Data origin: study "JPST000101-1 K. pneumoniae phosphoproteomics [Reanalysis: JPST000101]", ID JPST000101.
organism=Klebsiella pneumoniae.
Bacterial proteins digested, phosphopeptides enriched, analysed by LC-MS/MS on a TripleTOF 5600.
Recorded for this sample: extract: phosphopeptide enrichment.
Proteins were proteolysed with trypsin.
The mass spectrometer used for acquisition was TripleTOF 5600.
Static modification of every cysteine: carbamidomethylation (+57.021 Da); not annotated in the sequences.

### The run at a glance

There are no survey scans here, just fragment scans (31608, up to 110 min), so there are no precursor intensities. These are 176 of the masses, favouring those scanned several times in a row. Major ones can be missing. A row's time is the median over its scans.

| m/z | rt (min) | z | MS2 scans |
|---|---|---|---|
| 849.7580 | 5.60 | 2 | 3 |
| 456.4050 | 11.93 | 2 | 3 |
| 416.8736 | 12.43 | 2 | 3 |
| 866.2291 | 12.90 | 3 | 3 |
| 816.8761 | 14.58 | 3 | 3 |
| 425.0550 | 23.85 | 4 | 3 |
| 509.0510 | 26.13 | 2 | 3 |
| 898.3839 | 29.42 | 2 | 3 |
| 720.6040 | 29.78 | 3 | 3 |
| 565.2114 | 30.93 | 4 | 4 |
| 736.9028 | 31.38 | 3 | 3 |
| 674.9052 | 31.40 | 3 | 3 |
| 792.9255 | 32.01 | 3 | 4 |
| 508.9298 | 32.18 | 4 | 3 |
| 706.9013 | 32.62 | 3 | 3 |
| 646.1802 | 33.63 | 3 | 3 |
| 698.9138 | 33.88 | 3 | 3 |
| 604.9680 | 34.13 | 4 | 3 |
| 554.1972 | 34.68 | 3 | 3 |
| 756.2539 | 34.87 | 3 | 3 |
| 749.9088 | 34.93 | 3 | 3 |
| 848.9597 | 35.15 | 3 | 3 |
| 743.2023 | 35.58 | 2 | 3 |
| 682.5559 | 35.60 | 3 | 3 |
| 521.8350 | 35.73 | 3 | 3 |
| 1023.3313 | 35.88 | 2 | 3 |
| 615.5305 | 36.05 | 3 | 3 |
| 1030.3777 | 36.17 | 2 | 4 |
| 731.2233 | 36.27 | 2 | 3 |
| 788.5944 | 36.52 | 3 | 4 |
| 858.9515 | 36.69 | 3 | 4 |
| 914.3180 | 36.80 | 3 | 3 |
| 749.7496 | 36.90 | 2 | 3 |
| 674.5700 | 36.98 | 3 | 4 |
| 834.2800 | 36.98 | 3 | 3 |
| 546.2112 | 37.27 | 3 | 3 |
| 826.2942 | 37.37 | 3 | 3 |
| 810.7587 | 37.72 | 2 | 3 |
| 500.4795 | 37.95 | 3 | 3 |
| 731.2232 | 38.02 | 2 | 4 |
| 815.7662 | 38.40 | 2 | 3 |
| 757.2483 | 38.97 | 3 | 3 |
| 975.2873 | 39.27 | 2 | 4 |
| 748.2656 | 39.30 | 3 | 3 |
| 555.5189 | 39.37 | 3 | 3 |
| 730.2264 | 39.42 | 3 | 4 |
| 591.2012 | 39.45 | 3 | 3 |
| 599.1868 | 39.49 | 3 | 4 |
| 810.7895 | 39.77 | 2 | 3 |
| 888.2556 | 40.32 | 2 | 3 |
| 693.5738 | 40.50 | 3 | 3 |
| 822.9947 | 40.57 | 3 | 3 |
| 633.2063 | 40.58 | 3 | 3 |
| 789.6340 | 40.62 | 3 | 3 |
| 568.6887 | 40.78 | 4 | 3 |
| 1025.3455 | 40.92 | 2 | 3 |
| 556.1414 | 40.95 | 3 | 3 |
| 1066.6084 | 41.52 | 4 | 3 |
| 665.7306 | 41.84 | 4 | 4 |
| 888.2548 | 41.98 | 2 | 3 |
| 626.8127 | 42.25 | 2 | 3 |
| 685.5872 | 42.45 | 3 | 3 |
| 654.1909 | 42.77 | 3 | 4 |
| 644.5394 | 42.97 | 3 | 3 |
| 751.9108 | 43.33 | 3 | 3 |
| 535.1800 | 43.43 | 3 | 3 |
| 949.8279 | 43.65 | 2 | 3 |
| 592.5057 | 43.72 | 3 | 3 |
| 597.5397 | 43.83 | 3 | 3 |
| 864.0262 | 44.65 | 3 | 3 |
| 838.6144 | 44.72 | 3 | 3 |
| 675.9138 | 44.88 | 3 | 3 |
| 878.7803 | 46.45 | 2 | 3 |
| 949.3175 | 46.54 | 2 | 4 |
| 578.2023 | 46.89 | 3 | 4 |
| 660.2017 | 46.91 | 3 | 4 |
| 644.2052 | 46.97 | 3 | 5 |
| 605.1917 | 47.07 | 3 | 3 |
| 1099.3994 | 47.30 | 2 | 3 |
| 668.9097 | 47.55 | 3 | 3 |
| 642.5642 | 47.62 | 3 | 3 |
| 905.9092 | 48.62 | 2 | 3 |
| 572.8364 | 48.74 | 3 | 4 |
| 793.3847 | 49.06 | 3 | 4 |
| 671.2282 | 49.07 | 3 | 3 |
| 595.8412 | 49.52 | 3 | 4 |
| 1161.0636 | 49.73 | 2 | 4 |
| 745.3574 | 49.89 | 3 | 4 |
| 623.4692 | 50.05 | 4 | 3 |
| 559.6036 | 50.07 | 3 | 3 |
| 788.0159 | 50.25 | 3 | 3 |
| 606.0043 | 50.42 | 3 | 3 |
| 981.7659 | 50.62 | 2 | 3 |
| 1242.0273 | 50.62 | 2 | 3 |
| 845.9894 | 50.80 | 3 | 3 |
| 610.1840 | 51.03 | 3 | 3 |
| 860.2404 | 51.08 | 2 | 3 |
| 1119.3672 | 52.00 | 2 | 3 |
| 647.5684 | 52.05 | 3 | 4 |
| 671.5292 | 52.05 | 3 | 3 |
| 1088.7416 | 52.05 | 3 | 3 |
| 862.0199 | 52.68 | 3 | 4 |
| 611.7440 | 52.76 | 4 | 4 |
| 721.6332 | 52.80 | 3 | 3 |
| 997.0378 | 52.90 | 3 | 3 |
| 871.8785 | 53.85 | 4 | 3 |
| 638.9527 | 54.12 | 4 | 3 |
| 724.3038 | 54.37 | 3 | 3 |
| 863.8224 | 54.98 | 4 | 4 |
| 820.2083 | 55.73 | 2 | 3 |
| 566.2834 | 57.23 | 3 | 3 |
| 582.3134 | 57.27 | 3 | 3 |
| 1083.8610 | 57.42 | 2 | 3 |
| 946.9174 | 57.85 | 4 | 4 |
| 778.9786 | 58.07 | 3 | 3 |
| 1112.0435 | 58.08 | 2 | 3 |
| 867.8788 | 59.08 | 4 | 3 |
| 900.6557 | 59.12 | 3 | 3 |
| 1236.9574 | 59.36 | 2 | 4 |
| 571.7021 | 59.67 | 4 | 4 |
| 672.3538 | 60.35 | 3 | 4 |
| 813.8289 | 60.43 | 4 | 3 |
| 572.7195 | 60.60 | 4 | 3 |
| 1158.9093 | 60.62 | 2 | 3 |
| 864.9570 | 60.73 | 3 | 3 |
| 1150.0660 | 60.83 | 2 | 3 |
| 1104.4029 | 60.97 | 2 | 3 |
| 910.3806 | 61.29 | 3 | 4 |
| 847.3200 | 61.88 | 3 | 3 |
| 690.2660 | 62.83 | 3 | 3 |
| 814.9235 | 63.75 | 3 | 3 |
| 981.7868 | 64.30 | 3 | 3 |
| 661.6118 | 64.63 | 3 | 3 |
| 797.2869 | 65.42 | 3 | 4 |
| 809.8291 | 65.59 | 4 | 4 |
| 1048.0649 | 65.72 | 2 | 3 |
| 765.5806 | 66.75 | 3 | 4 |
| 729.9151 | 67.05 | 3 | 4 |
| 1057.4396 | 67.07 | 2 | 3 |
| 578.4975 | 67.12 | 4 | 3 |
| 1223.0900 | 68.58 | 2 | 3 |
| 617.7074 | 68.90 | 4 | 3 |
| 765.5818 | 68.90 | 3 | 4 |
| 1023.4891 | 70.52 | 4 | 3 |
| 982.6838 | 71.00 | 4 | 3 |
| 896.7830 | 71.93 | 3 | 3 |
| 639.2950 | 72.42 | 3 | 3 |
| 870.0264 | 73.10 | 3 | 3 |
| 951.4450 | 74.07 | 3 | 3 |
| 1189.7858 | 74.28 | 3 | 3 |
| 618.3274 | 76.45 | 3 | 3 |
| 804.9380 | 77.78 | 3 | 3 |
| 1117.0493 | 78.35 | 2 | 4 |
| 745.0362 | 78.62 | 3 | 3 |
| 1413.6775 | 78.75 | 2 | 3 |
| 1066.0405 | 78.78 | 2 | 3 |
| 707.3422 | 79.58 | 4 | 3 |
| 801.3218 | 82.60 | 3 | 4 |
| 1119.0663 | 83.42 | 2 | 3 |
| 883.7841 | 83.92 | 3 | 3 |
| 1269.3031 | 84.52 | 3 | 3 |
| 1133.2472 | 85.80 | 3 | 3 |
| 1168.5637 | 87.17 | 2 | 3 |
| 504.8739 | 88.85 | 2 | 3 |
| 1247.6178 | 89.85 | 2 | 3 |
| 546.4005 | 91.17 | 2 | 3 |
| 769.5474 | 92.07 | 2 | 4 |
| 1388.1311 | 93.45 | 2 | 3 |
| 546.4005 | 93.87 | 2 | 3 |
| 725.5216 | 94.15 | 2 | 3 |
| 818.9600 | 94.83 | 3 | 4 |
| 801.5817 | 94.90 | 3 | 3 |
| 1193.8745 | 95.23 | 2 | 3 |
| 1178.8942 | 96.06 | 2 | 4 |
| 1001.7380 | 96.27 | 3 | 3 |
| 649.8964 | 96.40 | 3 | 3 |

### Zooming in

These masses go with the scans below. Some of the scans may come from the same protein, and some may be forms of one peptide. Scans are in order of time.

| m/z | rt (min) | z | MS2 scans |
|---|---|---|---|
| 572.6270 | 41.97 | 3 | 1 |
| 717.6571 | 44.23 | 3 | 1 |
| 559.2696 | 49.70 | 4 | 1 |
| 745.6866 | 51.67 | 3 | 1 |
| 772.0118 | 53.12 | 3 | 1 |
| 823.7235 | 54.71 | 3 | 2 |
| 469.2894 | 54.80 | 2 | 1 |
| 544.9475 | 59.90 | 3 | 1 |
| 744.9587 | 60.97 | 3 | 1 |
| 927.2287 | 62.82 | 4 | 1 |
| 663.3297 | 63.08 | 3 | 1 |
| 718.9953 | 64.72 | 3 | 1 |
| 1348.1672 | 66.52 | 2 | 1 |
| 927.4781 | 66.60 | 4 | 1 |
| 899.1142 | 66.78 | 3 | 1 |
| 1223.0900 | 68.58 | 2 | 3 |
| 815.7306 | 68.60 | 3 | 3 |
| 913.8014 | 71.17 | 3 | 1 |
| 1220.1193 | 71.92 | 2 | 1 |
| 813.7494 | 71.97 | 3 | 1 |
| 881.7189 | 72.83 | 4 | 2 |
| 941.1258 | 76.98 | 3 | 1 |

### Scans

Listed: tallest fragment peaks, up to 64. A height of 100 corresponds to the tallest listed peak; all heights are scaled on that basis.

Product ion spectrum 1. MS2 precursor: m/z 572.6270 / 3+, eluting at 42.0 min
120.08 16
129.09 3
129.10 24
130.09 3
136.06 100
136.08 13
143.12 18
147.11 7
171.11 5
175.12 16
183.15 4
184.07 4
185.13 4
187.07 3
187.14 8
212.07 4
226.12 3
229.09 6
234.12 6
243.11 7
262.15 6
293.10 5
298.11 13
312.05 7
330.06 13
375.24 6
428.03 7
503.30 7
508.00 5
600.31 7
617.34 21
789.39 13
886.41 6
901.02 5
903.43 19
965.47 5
Proposed peptide: NNSVALTINGDNGAISR, 99%
Protein: Outer membrane lipoprotein YfeY (yfeY, A0A486QYQ2)
Peak identities:
y6 617.34
y9 903.43
y1 175.12
b3-H2O 298.11
y8 789.39
y5 503.30
y6-NH3 600.31
internal NGA 243.11
y2 262.15
y9-NH3 886.41
b2 229.09
y3 375.24
b2-NH3 212.07

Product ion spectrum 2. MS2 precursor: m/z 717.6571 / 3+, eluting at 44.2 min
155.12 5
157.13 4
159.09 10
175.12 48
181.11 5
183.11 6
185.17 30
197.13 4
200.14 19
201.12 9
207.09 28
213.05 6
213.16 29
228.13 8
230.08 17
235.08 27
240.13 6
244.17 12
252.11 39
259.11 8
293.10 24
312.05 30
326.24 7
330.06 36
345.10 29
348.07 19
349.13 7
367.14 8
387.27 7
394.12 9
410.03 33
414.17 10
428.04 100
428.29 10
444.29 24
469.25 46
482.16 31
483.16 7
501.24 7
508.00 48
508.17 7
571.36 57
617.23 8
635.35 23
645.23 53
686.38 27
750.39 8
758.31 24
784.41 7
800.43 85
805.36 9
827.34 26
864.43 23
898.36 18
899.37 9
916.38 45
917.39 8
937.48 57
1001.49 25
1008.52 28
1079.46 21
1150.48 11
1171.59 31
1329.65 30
Proposed peptide: HNDDYLSAYAHNDTM[Oxidation]LVR, 99%
Protein: Murein hydrolase activator NlpD (nlpD, A0A330TXW8)
Peak identities:
y7-CH4SO 800.43
y8-CH4SO 937.48
y5-CH4SO 571.36
b5 645.23
y1 175.12
y8-CH4SO 2+ 469.25
b8 916.38
b2 252.11
y10-CH4SO 1171.59
b4 482.16
y12-CH4SO 1329.65
internal NDD 345.10
y9-CH4SO 1008.52
b2-NH3 235.08
b7-H2O 827.34
y8 1001.49
b6 758.31
y7 864.43
y5 635.35
b9 1079.46
b8-H2O 898.36
b10 1150.48
b7-H2O 2+ 414.17
internal DDY 394.12
y6 750.39
b3 367.14
internal NDDY 508.17
b3-H2O 349.13
y3 387.27
y8 2+ 501.24

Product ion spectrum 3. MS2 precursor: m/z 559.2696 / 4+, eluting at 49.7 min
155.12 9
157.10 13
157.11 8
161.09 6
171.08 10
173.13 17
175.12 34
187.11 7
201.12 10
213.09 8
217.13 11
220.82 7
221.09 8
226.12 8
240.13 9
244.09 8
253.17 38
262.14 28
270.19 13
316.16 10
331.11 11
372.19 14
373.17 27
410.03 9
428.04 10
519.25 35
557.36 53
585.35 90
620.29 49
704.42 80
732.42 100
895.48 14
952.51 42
Proposed peptide: IRPFAFYGVSTCNTTEQDK, 90%
Protein: Acid phosphatase (phoC, A6T7R8)
Peak identities:
b6 732.42
b5 585.35
a6 704.42
y5 620.29
b8 952.51
b2-NH3 253.17
y4 519.25
b3-H2O 2+ 175.12
y2 262.14
y3-NH3 373.17
b7 895.48
y3-H2O 372.19
internal GV 157.10
b2 270.19
internal YG 221.09
internal QD 244.09
internal VS 187.11

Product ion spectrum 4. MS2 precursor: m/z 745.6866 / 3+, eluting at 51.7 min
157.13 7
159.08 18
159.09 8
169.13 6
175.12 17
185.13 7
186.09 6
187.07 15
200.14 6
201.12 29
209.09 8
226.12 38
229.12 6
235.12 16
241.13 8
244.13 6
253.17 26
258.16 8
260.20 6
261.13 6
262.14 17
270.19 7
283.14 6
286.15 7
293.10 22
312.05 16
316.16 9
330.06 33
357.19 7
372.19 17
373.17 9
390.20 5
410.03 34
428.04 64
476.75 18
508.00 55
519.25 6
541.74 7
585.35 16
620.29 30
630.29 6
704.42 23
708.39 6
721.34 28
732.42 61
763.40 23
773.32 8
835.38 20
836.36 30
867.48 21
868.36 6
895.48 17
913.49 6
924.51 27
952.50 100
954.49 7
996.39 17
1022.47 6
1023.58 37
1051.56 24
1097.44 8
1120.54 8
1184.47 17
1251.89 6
Relative to scan 3, this peptide measures about 0.99 Da heavier. The peaks in common include scan 3's b2, b5, b6, b7, b8, y2, y4 and y5.
Proposed peptide: IRPFAFYGVSTCN[Deamidated]TTEQDK, 99%
Protein: Acid phosphatase (phoC, A6T7R8)
Peak identities:
b8 952.50
b6 732.42
a9 1023.58
y7 836.36
y5 620.29
y6 721.34
a8 924.51
b2-NH3 253.17
b9 1051.56
a6 704.42
a7 867.48
b8 2+ 476.75
b7 895.48
y3-H2O 372.19
y2 262.14
y10 1184.47
y8 996.39
b3-H2O 2+ 175.12
b5 585.35
y3-NH3 373.17
internal PFA 316.16
y9 1097.44
b2 270.19
y2-H2O 244.13
y4 519.25
y3 390.20

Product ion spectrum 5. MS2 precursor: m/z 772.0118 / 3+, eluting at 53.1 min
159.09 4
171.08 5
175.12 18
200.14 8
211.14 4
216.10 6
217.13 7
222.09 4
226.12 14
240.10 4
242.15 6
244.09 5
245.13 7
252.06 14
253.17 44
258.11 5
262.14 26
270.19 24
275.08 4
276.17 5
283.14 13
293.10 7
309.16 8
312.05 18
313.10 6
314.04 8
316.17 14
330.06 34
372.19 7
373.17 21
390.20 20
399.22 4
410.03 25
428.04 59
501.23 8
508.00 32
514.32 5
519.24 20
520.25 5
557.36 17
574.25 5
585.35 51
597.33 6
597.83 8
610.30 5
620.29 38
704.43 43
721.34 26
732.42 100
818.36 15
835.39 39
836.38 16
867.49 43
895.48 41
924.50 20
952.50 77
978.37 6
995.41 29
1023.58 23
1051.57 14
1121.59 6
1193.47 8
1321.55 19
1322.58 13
Relative to scan 3, the neutral mass is about 79.96 Da heavier. Shared peaks include scan 3's b2, b5, b6, b7, b8, y2, y4 and y5.
Proposed peptide: IRPFAFYGVS[Phospho]TCNTTEQDK, 90%; else IRPFAFYGVST[Phospho]CNTTEQDK, 10%
Protein: Acid phosphatase (phoC, A6T7R8)
Peak identities under the best match:
b6 732.42
b8 952.50
b5 585.35
b2-NH3 253.17
a7 867.49
a6 704.43
b7 895.48
y7 835.39
y5 620.29
y8 995.41
y6 721.34
y2 262.14
b2 270.19
a9 1023.58
y3-NH3 373.17
y3 390.20
y4 519.24
y12-H3PO4 1321.55
b3-H2O 2+ 175.12
a5 557.36
y7-NH3 818.36
b9 1051.57
internal PFA 316.17
y4-H2O 501.23
internal PF 245.13
y3-H2O 372.19
internal PF-CO 217.13
y8-NH3 978.37
internal NT 216.10
internal EQ 258.11
internal QD 244.09
b4 514.32
internal CN 275.08
internal EQ-H2O 240.10

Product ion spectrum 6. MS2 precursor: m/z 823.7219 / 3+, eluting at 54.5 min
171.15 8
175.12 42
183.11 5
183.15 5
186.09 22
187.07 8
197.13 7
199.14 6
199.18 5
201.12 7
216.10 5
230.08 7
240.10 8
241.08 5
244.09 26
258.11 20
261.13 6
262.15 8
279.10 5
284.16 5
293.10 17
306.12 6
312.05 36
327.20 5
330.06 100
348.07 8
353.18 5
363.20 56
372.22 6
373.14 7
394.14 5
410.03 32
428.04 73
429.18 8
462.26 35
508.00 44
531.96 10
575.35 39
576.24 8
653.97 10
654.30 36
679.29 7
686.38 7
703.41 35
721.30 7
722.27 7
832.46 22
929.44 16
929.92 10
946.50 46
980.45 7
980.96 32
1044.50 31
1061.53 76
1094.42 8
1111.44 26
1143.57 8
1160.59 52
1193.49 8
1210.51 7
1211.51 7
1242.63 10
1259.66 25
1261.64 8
Proposed peptide: NAGGEFYDQEVVVDNEQLVTSR, 99%
Protein: Glutamine amidotransferase (B5L96_24620, A0A422Z9V3)
Peak identities:
y9 1061.53
y3 363.20
y10 1160.59
y8 946.50
y1 175.12
y5 575.35
y6 703.41
y4 462.26
y9-NH3 1044.50
internal DQ 244.09
b10 1111.44
y11 1259.66
b2 186.09
y7 832.46
internal QE 258.11
y11-NH3 1242.63
b5 429.18
y10-NH3 1143.57
internal QE-H2O 240.10
y2 262.15
b10-NH3 1094.42
b11-NH3 1193.49
internal GE 187.07
internal VV-CO 171.15
b6 576.24
internal DQE 373.14
y6-NH3 686.38
internal DN 230.08
b11 13C 1211.51
b11 1210.51
b7-H2O 721.30
internal VT 201.12
b7-NH3 722.27
internal VV 199.14
internal DQ-CO 216.10
internal YD 279.10
internal VT-H2O 183.11

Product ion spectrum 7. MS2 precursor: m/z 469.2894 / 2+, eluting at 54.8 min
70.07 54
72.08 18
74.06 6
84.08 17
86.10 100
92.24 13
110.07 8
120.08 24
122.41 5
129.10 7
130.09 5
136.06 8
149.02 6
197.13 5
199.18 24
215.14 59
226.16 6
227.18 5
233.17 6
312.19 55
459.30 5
Proposed peptide: LLGAGITPPV, 90%
Protein: Glutamine amidotransferase (B5L96_24620, A0A422Z9V3)
Peak identities:
imm(L/I) 86.10
y2 215.14
y3 312.19
imm(P) 70.07
a2 199.18
imm(V) 72.08
imm(T) 74.06
y2-H2O 197.13
b2 227.18

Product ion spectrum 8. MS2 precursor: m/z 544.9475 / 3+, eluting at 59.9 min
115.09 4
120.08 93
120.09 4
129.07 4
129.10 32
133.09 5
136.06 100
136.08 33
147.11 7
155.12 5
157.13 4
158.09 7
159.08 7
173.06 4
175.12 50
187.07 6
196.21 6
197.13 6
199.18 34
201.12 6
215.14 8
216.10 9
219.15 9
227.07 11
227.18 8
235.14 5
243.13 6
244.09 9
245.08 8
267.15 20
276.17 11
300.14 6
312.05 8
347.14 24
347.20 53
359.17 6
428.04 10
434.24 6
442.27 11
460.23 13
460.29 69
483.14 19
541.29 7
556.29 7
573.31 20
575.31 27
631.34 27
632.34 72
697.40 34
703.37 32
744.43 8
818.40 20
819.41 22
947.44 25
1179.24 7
Proposed peptide: LLTNMIEDAGDLATR, 99%
Protein: Acid phosphatase (phoC, A6T7R8)
Peak identities:
y6 632.34
y4 460.29
y3 347.20
y1 175.12
a2 199.18
y7 703.37
y5 575.31
y9 947.44
internal TNM 347.14
y8 818.40
b5 573.31
y2 276.17
b4 442.27
internal ED-H2O 227.07
internal DAG 244.09
internal TN 216.10
internal LT 215.14
b2 227.18
internal ED 245.08
b5-NH3 556.29
internal DA-CO 159.08
y1-NH3 158.09
internal NMI 359.17
internal DA 187.07
internal IE 243.13
internal LT-H2O 197.13
internal GD 173.06
internal AG 129.07

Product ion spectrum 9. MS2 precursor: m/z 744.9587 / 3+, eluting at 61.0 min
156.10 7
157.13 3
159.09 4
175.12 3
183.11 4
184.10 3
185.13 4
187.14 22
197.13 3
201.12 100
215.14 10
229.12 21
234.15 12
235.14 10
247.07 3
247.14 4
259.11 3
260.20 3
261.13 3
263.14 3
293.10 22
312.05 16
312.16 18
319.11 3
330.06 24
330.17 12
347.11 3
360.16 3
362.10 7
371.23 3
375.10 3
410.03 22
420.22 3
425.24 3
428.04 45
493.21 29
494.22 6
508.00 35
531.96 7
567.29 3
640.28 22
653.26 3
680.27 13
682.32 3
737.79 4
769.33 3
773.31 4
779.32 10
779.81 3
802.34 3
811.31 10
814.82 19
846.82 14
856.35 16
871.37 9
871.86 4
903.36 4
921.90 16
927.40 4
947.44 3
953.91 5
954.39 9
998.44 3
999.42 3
Proposed peptide: unidentified

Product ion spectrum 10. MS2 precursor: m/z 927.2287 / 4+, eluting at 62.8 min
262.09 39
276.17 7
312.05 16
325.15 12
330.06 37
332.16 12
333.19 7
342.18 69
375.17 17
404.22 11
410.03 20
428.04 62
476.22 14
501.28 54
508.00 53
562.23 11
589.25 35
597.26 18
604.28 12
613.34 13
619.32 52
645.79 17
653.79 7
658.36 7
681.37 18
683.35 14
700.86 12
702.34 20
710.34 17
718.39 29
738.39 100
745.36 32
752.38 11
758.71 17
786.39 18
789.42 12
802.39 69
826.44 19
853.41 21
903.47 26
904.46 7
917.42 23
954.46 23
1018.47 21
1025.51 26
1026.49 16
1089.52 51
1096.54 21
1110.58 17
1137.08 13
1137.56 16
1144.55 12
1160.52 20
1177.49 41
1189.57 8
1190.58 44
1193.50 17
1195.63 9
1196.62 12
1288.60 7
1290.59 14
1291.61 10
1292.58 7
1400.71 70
Proposed peptide: NNIPAPYALNVGQVLQVGNASGQPITGENAVSQASAR, 90%
Protein: Murein hydrolase activator NlpD (nlpD, A0A330TXW8)
Peak identities:
y14 1400.71
b3 342.18
y6 619.32
y11 1089.52
y12 1190.58
y7 718.39
y9 903.47
internal PAPYAL 613.34
y14 2+ 700.86
internal APY 332.16
y8 789.42
b3-NH3 325.15
b7-H2O 752.38
y4 404.22
internal PYALNV 658.36
y3 333.19

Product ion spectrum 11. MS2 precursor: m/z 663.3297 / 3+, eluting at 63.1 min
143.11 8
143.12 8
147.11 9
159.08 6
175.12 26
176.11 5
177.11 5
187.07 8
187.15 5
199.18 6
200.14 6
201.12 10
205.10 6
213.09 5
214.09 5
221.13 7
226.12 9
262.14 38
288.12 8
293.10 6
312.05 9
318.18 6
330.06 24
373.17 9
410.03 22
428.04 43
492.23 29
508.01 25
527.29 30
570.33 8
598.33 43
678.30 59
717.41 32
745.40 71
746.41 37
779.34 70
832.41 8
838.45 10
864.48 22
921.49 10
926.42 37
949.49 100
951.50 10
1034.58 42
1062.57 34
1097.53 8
Proposed peptide: RIQEAFFGLFTGETEDK, 99%
Protein: Branched-chain-amino-acid aminotransferase (ilvE_1, A0A378AZJ6)
Peak identities:
b8 949.49
b6 745.40
y7 779.34
y6 678.30
b5 598.33
a9 1034.58
y2 262.14
y8 926.42
b9 1062.57
a6 717.41
b4 527.29
y4 492.23
a8 921.49
y1 147.11
y3-H2O 373.17
a5 570.33
internal GE 187.07
internal TGE 288.12
internal FG 205.10
internal TG 159.08
internal FGL 318.18

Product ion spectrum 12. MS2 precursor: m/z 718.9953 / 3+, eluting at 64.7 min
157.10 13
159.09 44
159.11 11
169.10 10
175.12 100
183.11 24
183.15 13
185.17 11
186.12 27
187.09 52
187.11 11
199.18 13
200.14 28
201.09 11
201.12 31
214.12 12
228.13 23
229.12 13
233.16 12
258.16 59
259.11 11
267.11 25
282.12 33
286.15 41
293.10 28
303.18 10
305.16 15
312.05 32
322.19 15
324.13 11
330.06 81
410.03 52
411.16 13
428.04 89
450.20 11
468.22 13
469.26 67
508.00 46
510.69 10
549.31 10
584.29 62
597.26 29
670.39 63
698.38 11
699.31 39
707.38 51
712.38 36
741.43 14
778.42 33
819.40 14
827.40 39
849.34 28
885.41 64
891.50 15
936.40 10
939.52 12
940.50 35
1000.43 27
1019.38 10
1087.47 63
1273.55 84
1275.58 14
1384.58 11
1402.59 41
Proposed peptide: VWSVSGHEWSDSVDDFFR, 90%
Protein: DUF2251 domain-containing protein (BL124_00023190, A0A422ZKP2)
Peak identities:
y1 175.12
y10 1273.55
y3 469.26
y7 885.41
y9 1087.47
y4 584.29
a2 258.16
imm(W) 159.09
y11 1402.59
b2 286.15
y5 699.31
internal SGH 282.12
y8 1000.43
y2 322.19
y2-NH3 305.16
internal SGHE 411.16
y11-H2O 1384.58
internal GHE 324.13

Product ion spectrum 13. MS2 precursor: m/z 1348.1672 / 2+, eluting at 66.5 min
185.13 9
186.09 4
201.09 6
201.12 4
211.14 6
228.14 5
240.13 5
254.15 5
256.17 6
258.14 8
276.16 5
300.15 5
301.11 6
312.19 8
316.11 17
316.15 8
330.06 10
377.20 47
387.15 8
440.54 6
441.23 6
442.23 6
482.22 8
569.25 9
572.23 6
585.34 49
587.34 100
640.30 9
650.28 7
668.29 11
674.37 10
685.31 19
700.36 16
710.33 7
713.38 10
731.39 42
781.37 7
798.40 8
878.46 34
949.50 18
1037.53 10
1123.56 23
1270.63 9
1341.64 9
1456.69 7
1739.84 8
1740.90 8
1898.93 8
Proposed peptide: LAAEDANLSAGGVANAFSSAFGSPITEK, 99%
Protein: Acid phosphatase (phoC, A6T7R8)
Peak identities:
y5 587.34
y3 377.20
y7 731.39
y8 878.46
y11 1123.56
b7 685.31
y9 949.50
internal AED 316.11
b7-NH3 668.29
y6 674.37
y7-H2O 713.38
b2 185.13
y12 1270.63
b5-H2O 482.22
b8 798.40
internal AAED 387.15
y2-H2O 258.14
internal PIT 312.19
b8-NH3 781.37
internal AE 201.09
internal PITE 441.23
b3 256.17
internal PI 211.14
internal DAN 301.11
y2 276.16
internal NL 228.14
internal LS 201.12
internal AN 186.09

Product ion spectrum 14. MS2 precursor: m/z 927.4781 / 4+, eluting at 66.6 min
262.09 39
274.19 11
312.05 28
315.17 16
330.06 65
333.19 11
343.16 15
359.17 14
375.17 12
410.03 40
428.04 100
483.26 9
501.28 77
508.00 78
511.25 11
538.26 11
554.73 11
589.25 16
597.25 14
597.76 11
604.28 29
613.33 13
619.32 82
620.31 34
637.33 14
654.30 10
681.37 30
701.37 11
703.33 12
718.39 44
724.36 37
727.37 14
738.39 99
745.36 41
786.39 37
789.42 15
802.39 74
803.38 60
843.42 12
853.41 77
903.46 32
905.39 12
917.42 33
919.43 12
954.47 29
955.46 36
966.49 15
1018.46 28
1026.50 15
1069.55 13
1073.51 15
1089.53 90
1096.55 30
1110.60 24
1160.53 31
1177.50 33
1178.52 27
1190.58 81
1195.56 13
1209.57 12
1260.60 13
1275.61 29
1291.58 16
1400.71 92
Compared with scan 10, this peptide measures about 1.00 Da heavier. The peaks in common include scan 10's y3, y6, y7, y8, y9, y11, y12 and y14.
Proposed peptide: NN[Deamidated]IPAPYALNVGQVLQVGNASGQPITGENAVSQASAR, 65%; else N[Deamidated]NIPAPYALNVGQVLQVGNASGQPITGENAVSQASAR, 20%; else anything else, 15%
Protein: Murein hydrolase activator NlpD (nlpD, A0A330TXW8)
Peak identities under the best match:
y14 1400.71
y11 1089.53
y6 619.32
y12 1190.58
y7 718.39
y9 903.46
a3 315.17
b3 343.16
y8 789.42
b10 1069.55
b5 511.25
y3 333.19
y7-NH3 701.37
a5 483.26

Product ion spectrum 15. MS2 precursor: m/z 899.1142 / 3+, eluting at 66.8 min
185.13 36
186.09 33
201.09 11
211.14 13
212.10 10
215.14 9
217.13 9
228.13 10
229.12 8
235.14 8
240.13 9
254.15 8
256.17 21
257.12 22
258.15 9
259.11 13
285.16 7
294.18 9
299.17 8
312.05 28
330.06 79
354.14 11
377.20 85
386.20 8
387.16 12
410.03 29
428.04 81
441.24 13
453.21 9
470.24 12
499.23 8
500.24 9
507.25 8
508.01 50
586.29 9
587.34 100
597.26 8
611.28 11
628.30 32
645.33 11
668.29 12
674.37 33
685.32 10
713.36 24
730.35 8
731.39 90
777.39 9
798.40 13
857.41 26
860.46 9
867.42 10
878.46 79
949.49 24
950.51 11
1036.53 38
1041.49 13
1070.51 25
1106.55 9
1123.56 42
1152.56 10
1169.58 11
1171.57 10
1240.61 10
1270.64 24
Same neutral mass as scan 13, at another charge and at about the same time. Shared peaks include scan 13's y3, y5, y6, y7, y8, y9, y11 and y12.
Proposed peptide: LAAEDANLSAGGVANAFSSAFGSPITEK, 99%
Protein: Acid phosphatase (phoC, A6T7R8)
Peak identities:
y5 587.34
y7 731.39
y3 377.20
y8 878.46
y11 1123.56
y10 1036.53
b2 185.13
internal AN 186.09
y6 674.37
b12 1070.51
y9 949.49
y12 1270.64
internal ANA 257.12
b3 256.17
internal PI 211.14
b8 798.40
internal PITE 441.24
b7-NH3 668.29
internal AE 201.09
b13 1169.58
b13-NH3 1152.56
b7 685.32
b9-H2O 867.42
b14 1240.61
internal NL 228.13
y11-NH3 1106.55
b5 500.24
y8-H2O 860.46
y2-H2O 258.15
internal IT 215.14
internal ANL 299.17
internal ANLS 386.20
internal VAN 285.16

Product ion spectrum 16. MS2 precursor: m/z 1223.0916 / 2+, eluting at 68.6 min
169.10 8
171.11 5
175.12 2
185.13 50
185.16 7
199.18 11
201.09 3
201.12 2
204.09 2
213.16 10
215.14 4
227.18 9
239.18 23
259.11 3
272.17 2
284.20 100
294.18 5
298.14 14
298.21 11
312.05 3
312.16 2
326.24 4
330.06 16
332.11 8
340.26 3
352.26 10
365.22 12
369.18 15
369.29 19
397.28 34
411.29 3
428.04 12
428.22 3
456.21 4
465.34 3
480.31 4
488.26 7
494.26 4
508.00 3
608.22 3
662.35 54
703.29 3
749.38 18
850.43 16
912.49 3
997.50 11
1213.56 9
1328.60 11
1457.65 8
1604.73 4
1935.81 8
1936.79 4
Proposed peptide: IAVLITDDFEDSEFTSPAEAFK, 99%
Protein: Glutamine amidotransferase (B5L96_24620, A0A422Z9V3)
Peak identities:
b3 284.20
y6 662.35
b2 185.13
b4 397.28
a4 369.29
y7 749.38
y8 850.43
internal PAEA 369.18
internal PAE 298.14
y3 365.22
y12 1328.60
internal LI-CO 199.18
y9 997.50
internal VL 213.16
y11 1213.56
internal LI 227.18
y13 1457.65
internal TDD 332.11
internal PA 169.10
y17 1935.81
internal VL-CO 185.16
internal AV 171.11
y2 294.18
y4 494.26
internal IT 215.14
y14 1604.73
internal VLI 326.24
internal AE 201.09

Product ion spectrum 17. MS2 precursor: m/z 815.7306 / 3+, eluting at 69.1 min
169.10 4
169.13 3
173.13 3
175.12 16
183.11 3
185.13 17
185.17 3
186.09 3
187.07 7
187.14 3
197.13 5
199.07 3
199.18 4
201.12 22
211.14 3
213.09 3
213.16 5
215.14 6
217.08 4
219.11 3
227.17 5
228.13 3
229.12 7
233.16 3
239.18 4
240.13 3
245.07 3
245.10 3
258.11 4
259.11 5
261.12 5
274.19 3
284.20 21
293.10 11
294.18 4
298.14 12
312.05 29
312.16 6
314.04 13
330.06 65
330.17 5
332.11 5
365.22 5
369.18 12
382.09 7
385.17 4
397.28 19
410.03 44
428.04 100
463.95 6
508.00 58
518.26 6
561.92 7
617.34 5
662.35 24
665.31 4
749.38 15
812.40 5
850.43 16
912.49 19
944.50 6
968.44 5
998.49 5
The same neutral mass as scan 16, in a different charge state. Shared peaks include that scan's b2, b3, b4, y2, y3, y6, y7 and y8.
Proposed peptide: IAVLITDDFEDSEFTSPAEAFK, 90%
Protein: Glutamine amidotransferase (B5L96_24620, A0A422Z9V3)
Peak identities:
y6 662.35
b3 284.20
b4 397.28
b2 185.13
y8 850.43
y7 749.38
y3 365.22
y2 294.18
y3 2+ 183.11

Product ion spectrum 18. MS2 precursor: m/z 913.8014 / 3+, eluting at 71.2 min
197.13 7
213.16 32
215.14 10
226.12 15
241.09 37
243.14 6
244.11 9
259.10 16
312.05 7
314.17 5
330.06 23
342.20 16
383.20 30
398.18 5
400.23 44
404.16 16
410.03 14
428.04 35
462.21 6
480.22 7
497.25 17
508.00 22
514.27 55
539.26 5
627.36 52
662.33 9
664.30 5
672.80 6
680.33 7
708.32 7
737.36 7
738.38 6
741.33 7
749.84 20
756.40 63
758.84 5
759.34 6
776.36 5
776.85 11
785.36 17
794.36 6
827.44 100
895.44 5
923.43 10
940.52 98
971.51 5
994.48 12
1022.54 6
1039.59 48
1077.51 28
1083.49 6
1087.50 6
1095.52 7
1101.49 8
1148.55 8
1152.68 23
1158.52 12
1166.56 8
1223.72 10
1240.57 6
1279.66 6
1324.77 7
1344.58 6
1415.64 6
Proposed peptide: NGSYPSGHTSIGWATALVLAEINPQR, 99%
Protein: Acid phosphatase (phoC, A6T7R8)
Peak identities:
y7 827.44
y8 940.52
y6 756.40
y4 514.27
y5 627.36
y9 1039.59
y3 400.23
b3-H2O 241.09
internal LV 213.16
y3-NH3 383.20
y10 1152.68
b15-H2O 2+ 749.84
y4-NH3 497.25
b16-H2O 2+ 785.36
b4-H2O 404.16
b3 259.10
internal PQ 226.12
b12 1158.52
internal EI-CO 215.14
y11 1223.72
internal GW 244.11
b11 1101.49
b14 2+ 708.32
internal PSGHT 480.22
b15 2+ 13C 759.34
b14 1415.64
y6-H2O 738.38
b11-H2O 1083.49
b16 2+ 794.36
internal EI 243.14
b13 2+ 672.80
internal LAE 314.17
b15 2+ 758.84

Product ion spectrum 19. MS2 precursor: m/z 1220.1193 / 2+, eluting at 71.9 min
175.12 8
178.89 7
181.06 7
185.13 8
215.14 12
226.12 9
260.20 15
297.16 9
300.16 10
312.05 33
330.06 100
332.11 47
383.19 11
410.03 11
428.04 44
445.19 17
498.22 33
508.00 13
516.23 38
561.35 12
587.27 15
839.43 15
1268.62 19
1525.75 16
Proposed peptide: AITDDIATLSAVSQVDYDGMILK, 90%
Protein: Uroporphyrinogen-III C-methyltransferase (ETE60_21850, A0A483L3N4)
Peak identities:
internal TDD 332.11
b5 516.23
b5-H2O 498.22
y11 1268.62
internal ITDD 445.19
y14 1525.75
y7 839.43
y2 260.20
y5 561.35
b4-H2O 383.19
internal DIA 300.16
b2 185.13

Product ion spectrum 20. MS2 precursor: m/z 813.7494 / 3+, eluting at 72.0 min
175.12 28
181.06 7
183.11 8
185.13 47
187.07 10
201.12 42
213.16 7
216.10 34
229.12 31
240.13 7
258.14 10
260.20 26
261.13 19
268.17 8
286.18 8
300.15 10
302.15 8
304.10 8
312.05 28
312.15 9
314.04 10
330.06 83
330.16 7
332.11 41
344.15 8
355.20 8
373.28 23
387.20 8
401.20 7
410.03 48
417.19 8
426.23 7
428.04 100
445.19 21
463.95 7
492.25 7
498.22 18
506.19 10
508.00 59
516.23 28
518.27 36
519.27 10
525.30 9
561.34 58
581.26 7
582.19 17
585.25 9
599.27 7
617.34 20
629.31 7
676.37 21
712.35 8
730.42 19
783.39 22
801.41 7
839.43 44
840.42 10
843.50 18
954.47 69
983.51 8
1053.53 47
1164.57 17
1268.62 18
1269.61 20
Same neutral mass as scan 19, in a different charge state and at about the same time. Recurring here: scan 19's b2, b5, y2, y5, y7 and y11.
Proposed peptide: AITDDIATLSAVSQVDYDGMILK, 99%
Protein: Uroporphyrinogen-III C-methyltransferase (ETE60_21850, A0A483L3N4)
Peak identities:
y8 954.47
y5 561.34
y9 1053.53
b2 185.13
y7 839.43
internal TDD 332.11
b5 516.23
y2 260.20
y3 373.28
b8-H2O 783.39
y6 676.37
internal ITDD 445.19
y11 13C 1269.61
b5-H2O 498.22
y11 1268.62
y10-NH3 1164.57
internal SAV 258.14
internal DIA 300.15
internal ITD-H2O 312.15
b3-H2O 268.17
internal GMI 302.15
b3 286.18
b10-H2O 983.51
internal DGM 304.10
internal DDI 344.15
b4 401.20
b6 629.31
b8 801.41
internal ITD 330.16
internal SAV-H2O 240.13

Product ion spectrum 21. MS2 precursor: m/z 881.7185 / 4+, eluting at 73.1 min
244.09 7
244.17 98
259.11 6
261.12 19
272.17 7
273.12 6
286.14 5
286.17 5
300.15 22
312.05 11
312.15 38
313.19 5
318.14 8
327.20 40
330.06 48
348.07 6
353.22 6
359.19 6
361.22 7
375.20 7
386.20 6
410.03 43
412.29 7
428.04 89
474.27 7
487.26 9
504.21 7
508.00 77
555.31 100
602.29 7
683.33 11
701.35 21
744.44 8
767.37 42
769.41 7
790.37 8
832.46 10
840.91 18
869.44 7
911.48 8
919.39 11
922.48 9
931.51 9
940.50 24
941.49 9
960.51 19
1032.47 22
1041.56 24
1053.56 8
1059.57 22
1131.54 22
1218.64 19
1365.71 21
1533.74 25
Proposed peptide: TIATENAPAAIGPYVQGVDLGSMIITSGQIPVDPK, 90%
Protein: 2-iminobutanoate/2-iminopropanoate deaminase (yjgF, A6THH2)
Peak identities:
y5 555.31
y2 244.17
internal PVD 312.15
y9 940.50
y10 1041.56
b7 701.35
b7-H2O 683.33
b10-H2O 922.48
b11 1053.56
internal GPY 318.14
b9 869.44
internal PAAI 353.22
internal SGQI 386.20
y3 359.19
internal SGQ 273.12
internal DLG 286.14
internal AAIG 313.19
b3 286.17

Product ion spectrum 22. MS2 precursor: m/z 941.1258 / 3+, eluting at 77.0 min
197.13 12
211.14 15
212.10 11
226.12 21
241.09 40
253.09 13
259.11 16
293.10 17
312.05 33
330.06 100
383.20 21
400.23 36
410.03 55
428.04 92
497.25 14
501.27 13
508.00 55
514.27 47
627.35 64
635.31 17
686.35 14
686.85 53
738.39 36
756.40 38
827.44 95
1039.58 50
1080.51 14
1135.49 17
Proposed peptide: NGSYPS[Phospho]GHTSIGWATALVLAEINPQR with an M+2 precursor, 30%; else NGSYPSGHTS[Phospho]IGWATALVLAEINPQR with an M+2 precursor, 20%; else NGSYPSGHTSIGWAT[Phospho]ALVLAEINPQR with an M+2 precursor, 20%; else NGSYPSGHT[Phospho]SIGWATALVLAEINPQR with an M+2 precursor, 10%; else anything else, 20%
Protein: Acid phosphatase (phoC, A6T7R8)
Peak identities under the best match:
y7 827.44
y5 627.35
y9 1039.58
y4 514.27
b3-H2O 241.09
y6 756.40
y6-H2O 738.39
y3 400.23
internal PQ 226.12
y3-NH3 383.20
b3 259.11
y4-NH3 497.25
internal NP 212.10

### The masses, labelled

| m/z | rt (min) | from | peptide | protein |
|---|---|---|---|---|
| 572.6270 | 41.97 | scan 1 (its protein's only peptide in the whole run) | NNSVALTINGDNGAISR | yfeY (rests on one peptide) |
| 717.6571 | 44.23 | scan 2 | HNDDYLSAYAHNDTM[Oxidation]LVR | nlpD |
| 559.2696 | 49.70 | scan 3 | IRPFAFYGVSTCNTTEQDK | phoC |
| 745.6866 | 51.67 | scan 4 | IRPFAFYGVSTCN[Deamidated]TTEQDK | phoC |
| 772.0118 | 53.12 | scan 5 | IRPFAFYGVS[Phospho]TCNTTEQDK (site uncertain) | phoC |
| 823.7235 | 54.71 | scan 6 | NAGGEFYDQEVVVDNEQLVTSR | Glutamine amidotransferase (A0A422Z9V3) |
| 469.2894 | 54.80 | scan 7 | LLGAGITPPV | Glutamine amidotransferase (A0A422Z9V3) |
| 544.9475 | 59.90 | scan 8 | LLTNMIEDAGDLATR | phoC |
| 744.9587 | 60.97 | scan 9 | unknown | - |
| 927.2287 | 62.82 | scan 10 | NNIPAPYALNVGQVLQVGNASGQPITGENAVSQASAR | nlpD |
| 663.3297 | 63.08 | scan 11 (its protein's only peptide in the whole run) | RIQEAFFGLFTGETEDK | Branched-chain-amino-acid aminotransferase (A0A378AZJ6) (rests on one peptide) |
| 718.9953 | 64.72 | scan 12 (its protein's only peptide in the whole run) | VWSVSGHEWSDSVDDFFR | DUF2251 domain-containing protein (A0A422ZKP2) (rests on one peptide) |
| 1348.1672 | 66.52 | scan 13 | LAAEDANLSAGGVANAFSSAFGSPITEK | phoC |
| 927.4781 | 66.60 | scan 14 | NN[Deamidated]IPAPYALNVGQVLQVGNASGQPITGENAVSQASAR (site uncertain) | nlpD |
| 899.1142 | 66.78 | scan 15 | LAAEDANLSAGGVANAFSSAFGSPITEK | phoC |
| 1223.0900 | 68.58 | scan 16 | IAVLITDDFEDSEFTSPAEAFK | Glutamine amidotransferase (A0A422Z9V3) |
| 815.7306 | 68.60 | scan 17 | IAVLITDDFEDSEFTSPAEAFK | Glutamine amidotransferase (A0A422Z9V3) |
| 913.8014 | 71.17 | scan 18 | NGSYPSGHTSIGWATALVLAEINPQR | phoC |
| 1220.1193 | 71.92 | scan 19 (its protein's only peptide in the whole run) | AITDDIATLSAVSQVDYDGMILK | Uroporphyrinogen-III C-methyltransferase (A0A483L3N4) (rests on one peptide) |
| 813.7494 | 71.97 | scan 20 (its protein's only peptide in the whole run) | AITDDIATLSAVSQVDYDGMILK | Uroporphyrinogen-III C-methyltransferase (A0A483L3N4) (rests on one peptide) |
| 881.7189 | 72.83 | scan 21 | TIATENAPAAIGPYVQGVDLGSMIITSGQIPVDPK | yjgF |
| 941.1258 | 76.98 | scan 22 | NGSYPS[Phospho]GHTSIGWATALVLAEINPQR with an M+2 precursor (site uncertain) | phoC |

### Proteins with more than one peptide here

- Scans 2, 10 and 14: 2 peptides of Murein hydrolase activator NlpD (nlpD, A0A330TXW8). These scans cover residues 140-176 and 315-332 of its 376 residues.
- Scans 3, 4, 5, 8, 13, 15, 18 and 22: 4 peptides of Acid phosphatase (phoC, A6T7R8). These scans cover residues 81-108, 116-130, 139-157 and 161-186 of its 248 residues.
- Scans 6, 7, 16 and 17: 3 peptides of Glutamine amidotransferase (B5L96_24620, A0A422Z9V3). These scans cover residues 5-26, 133-154 and 169-178 of its 178 residues.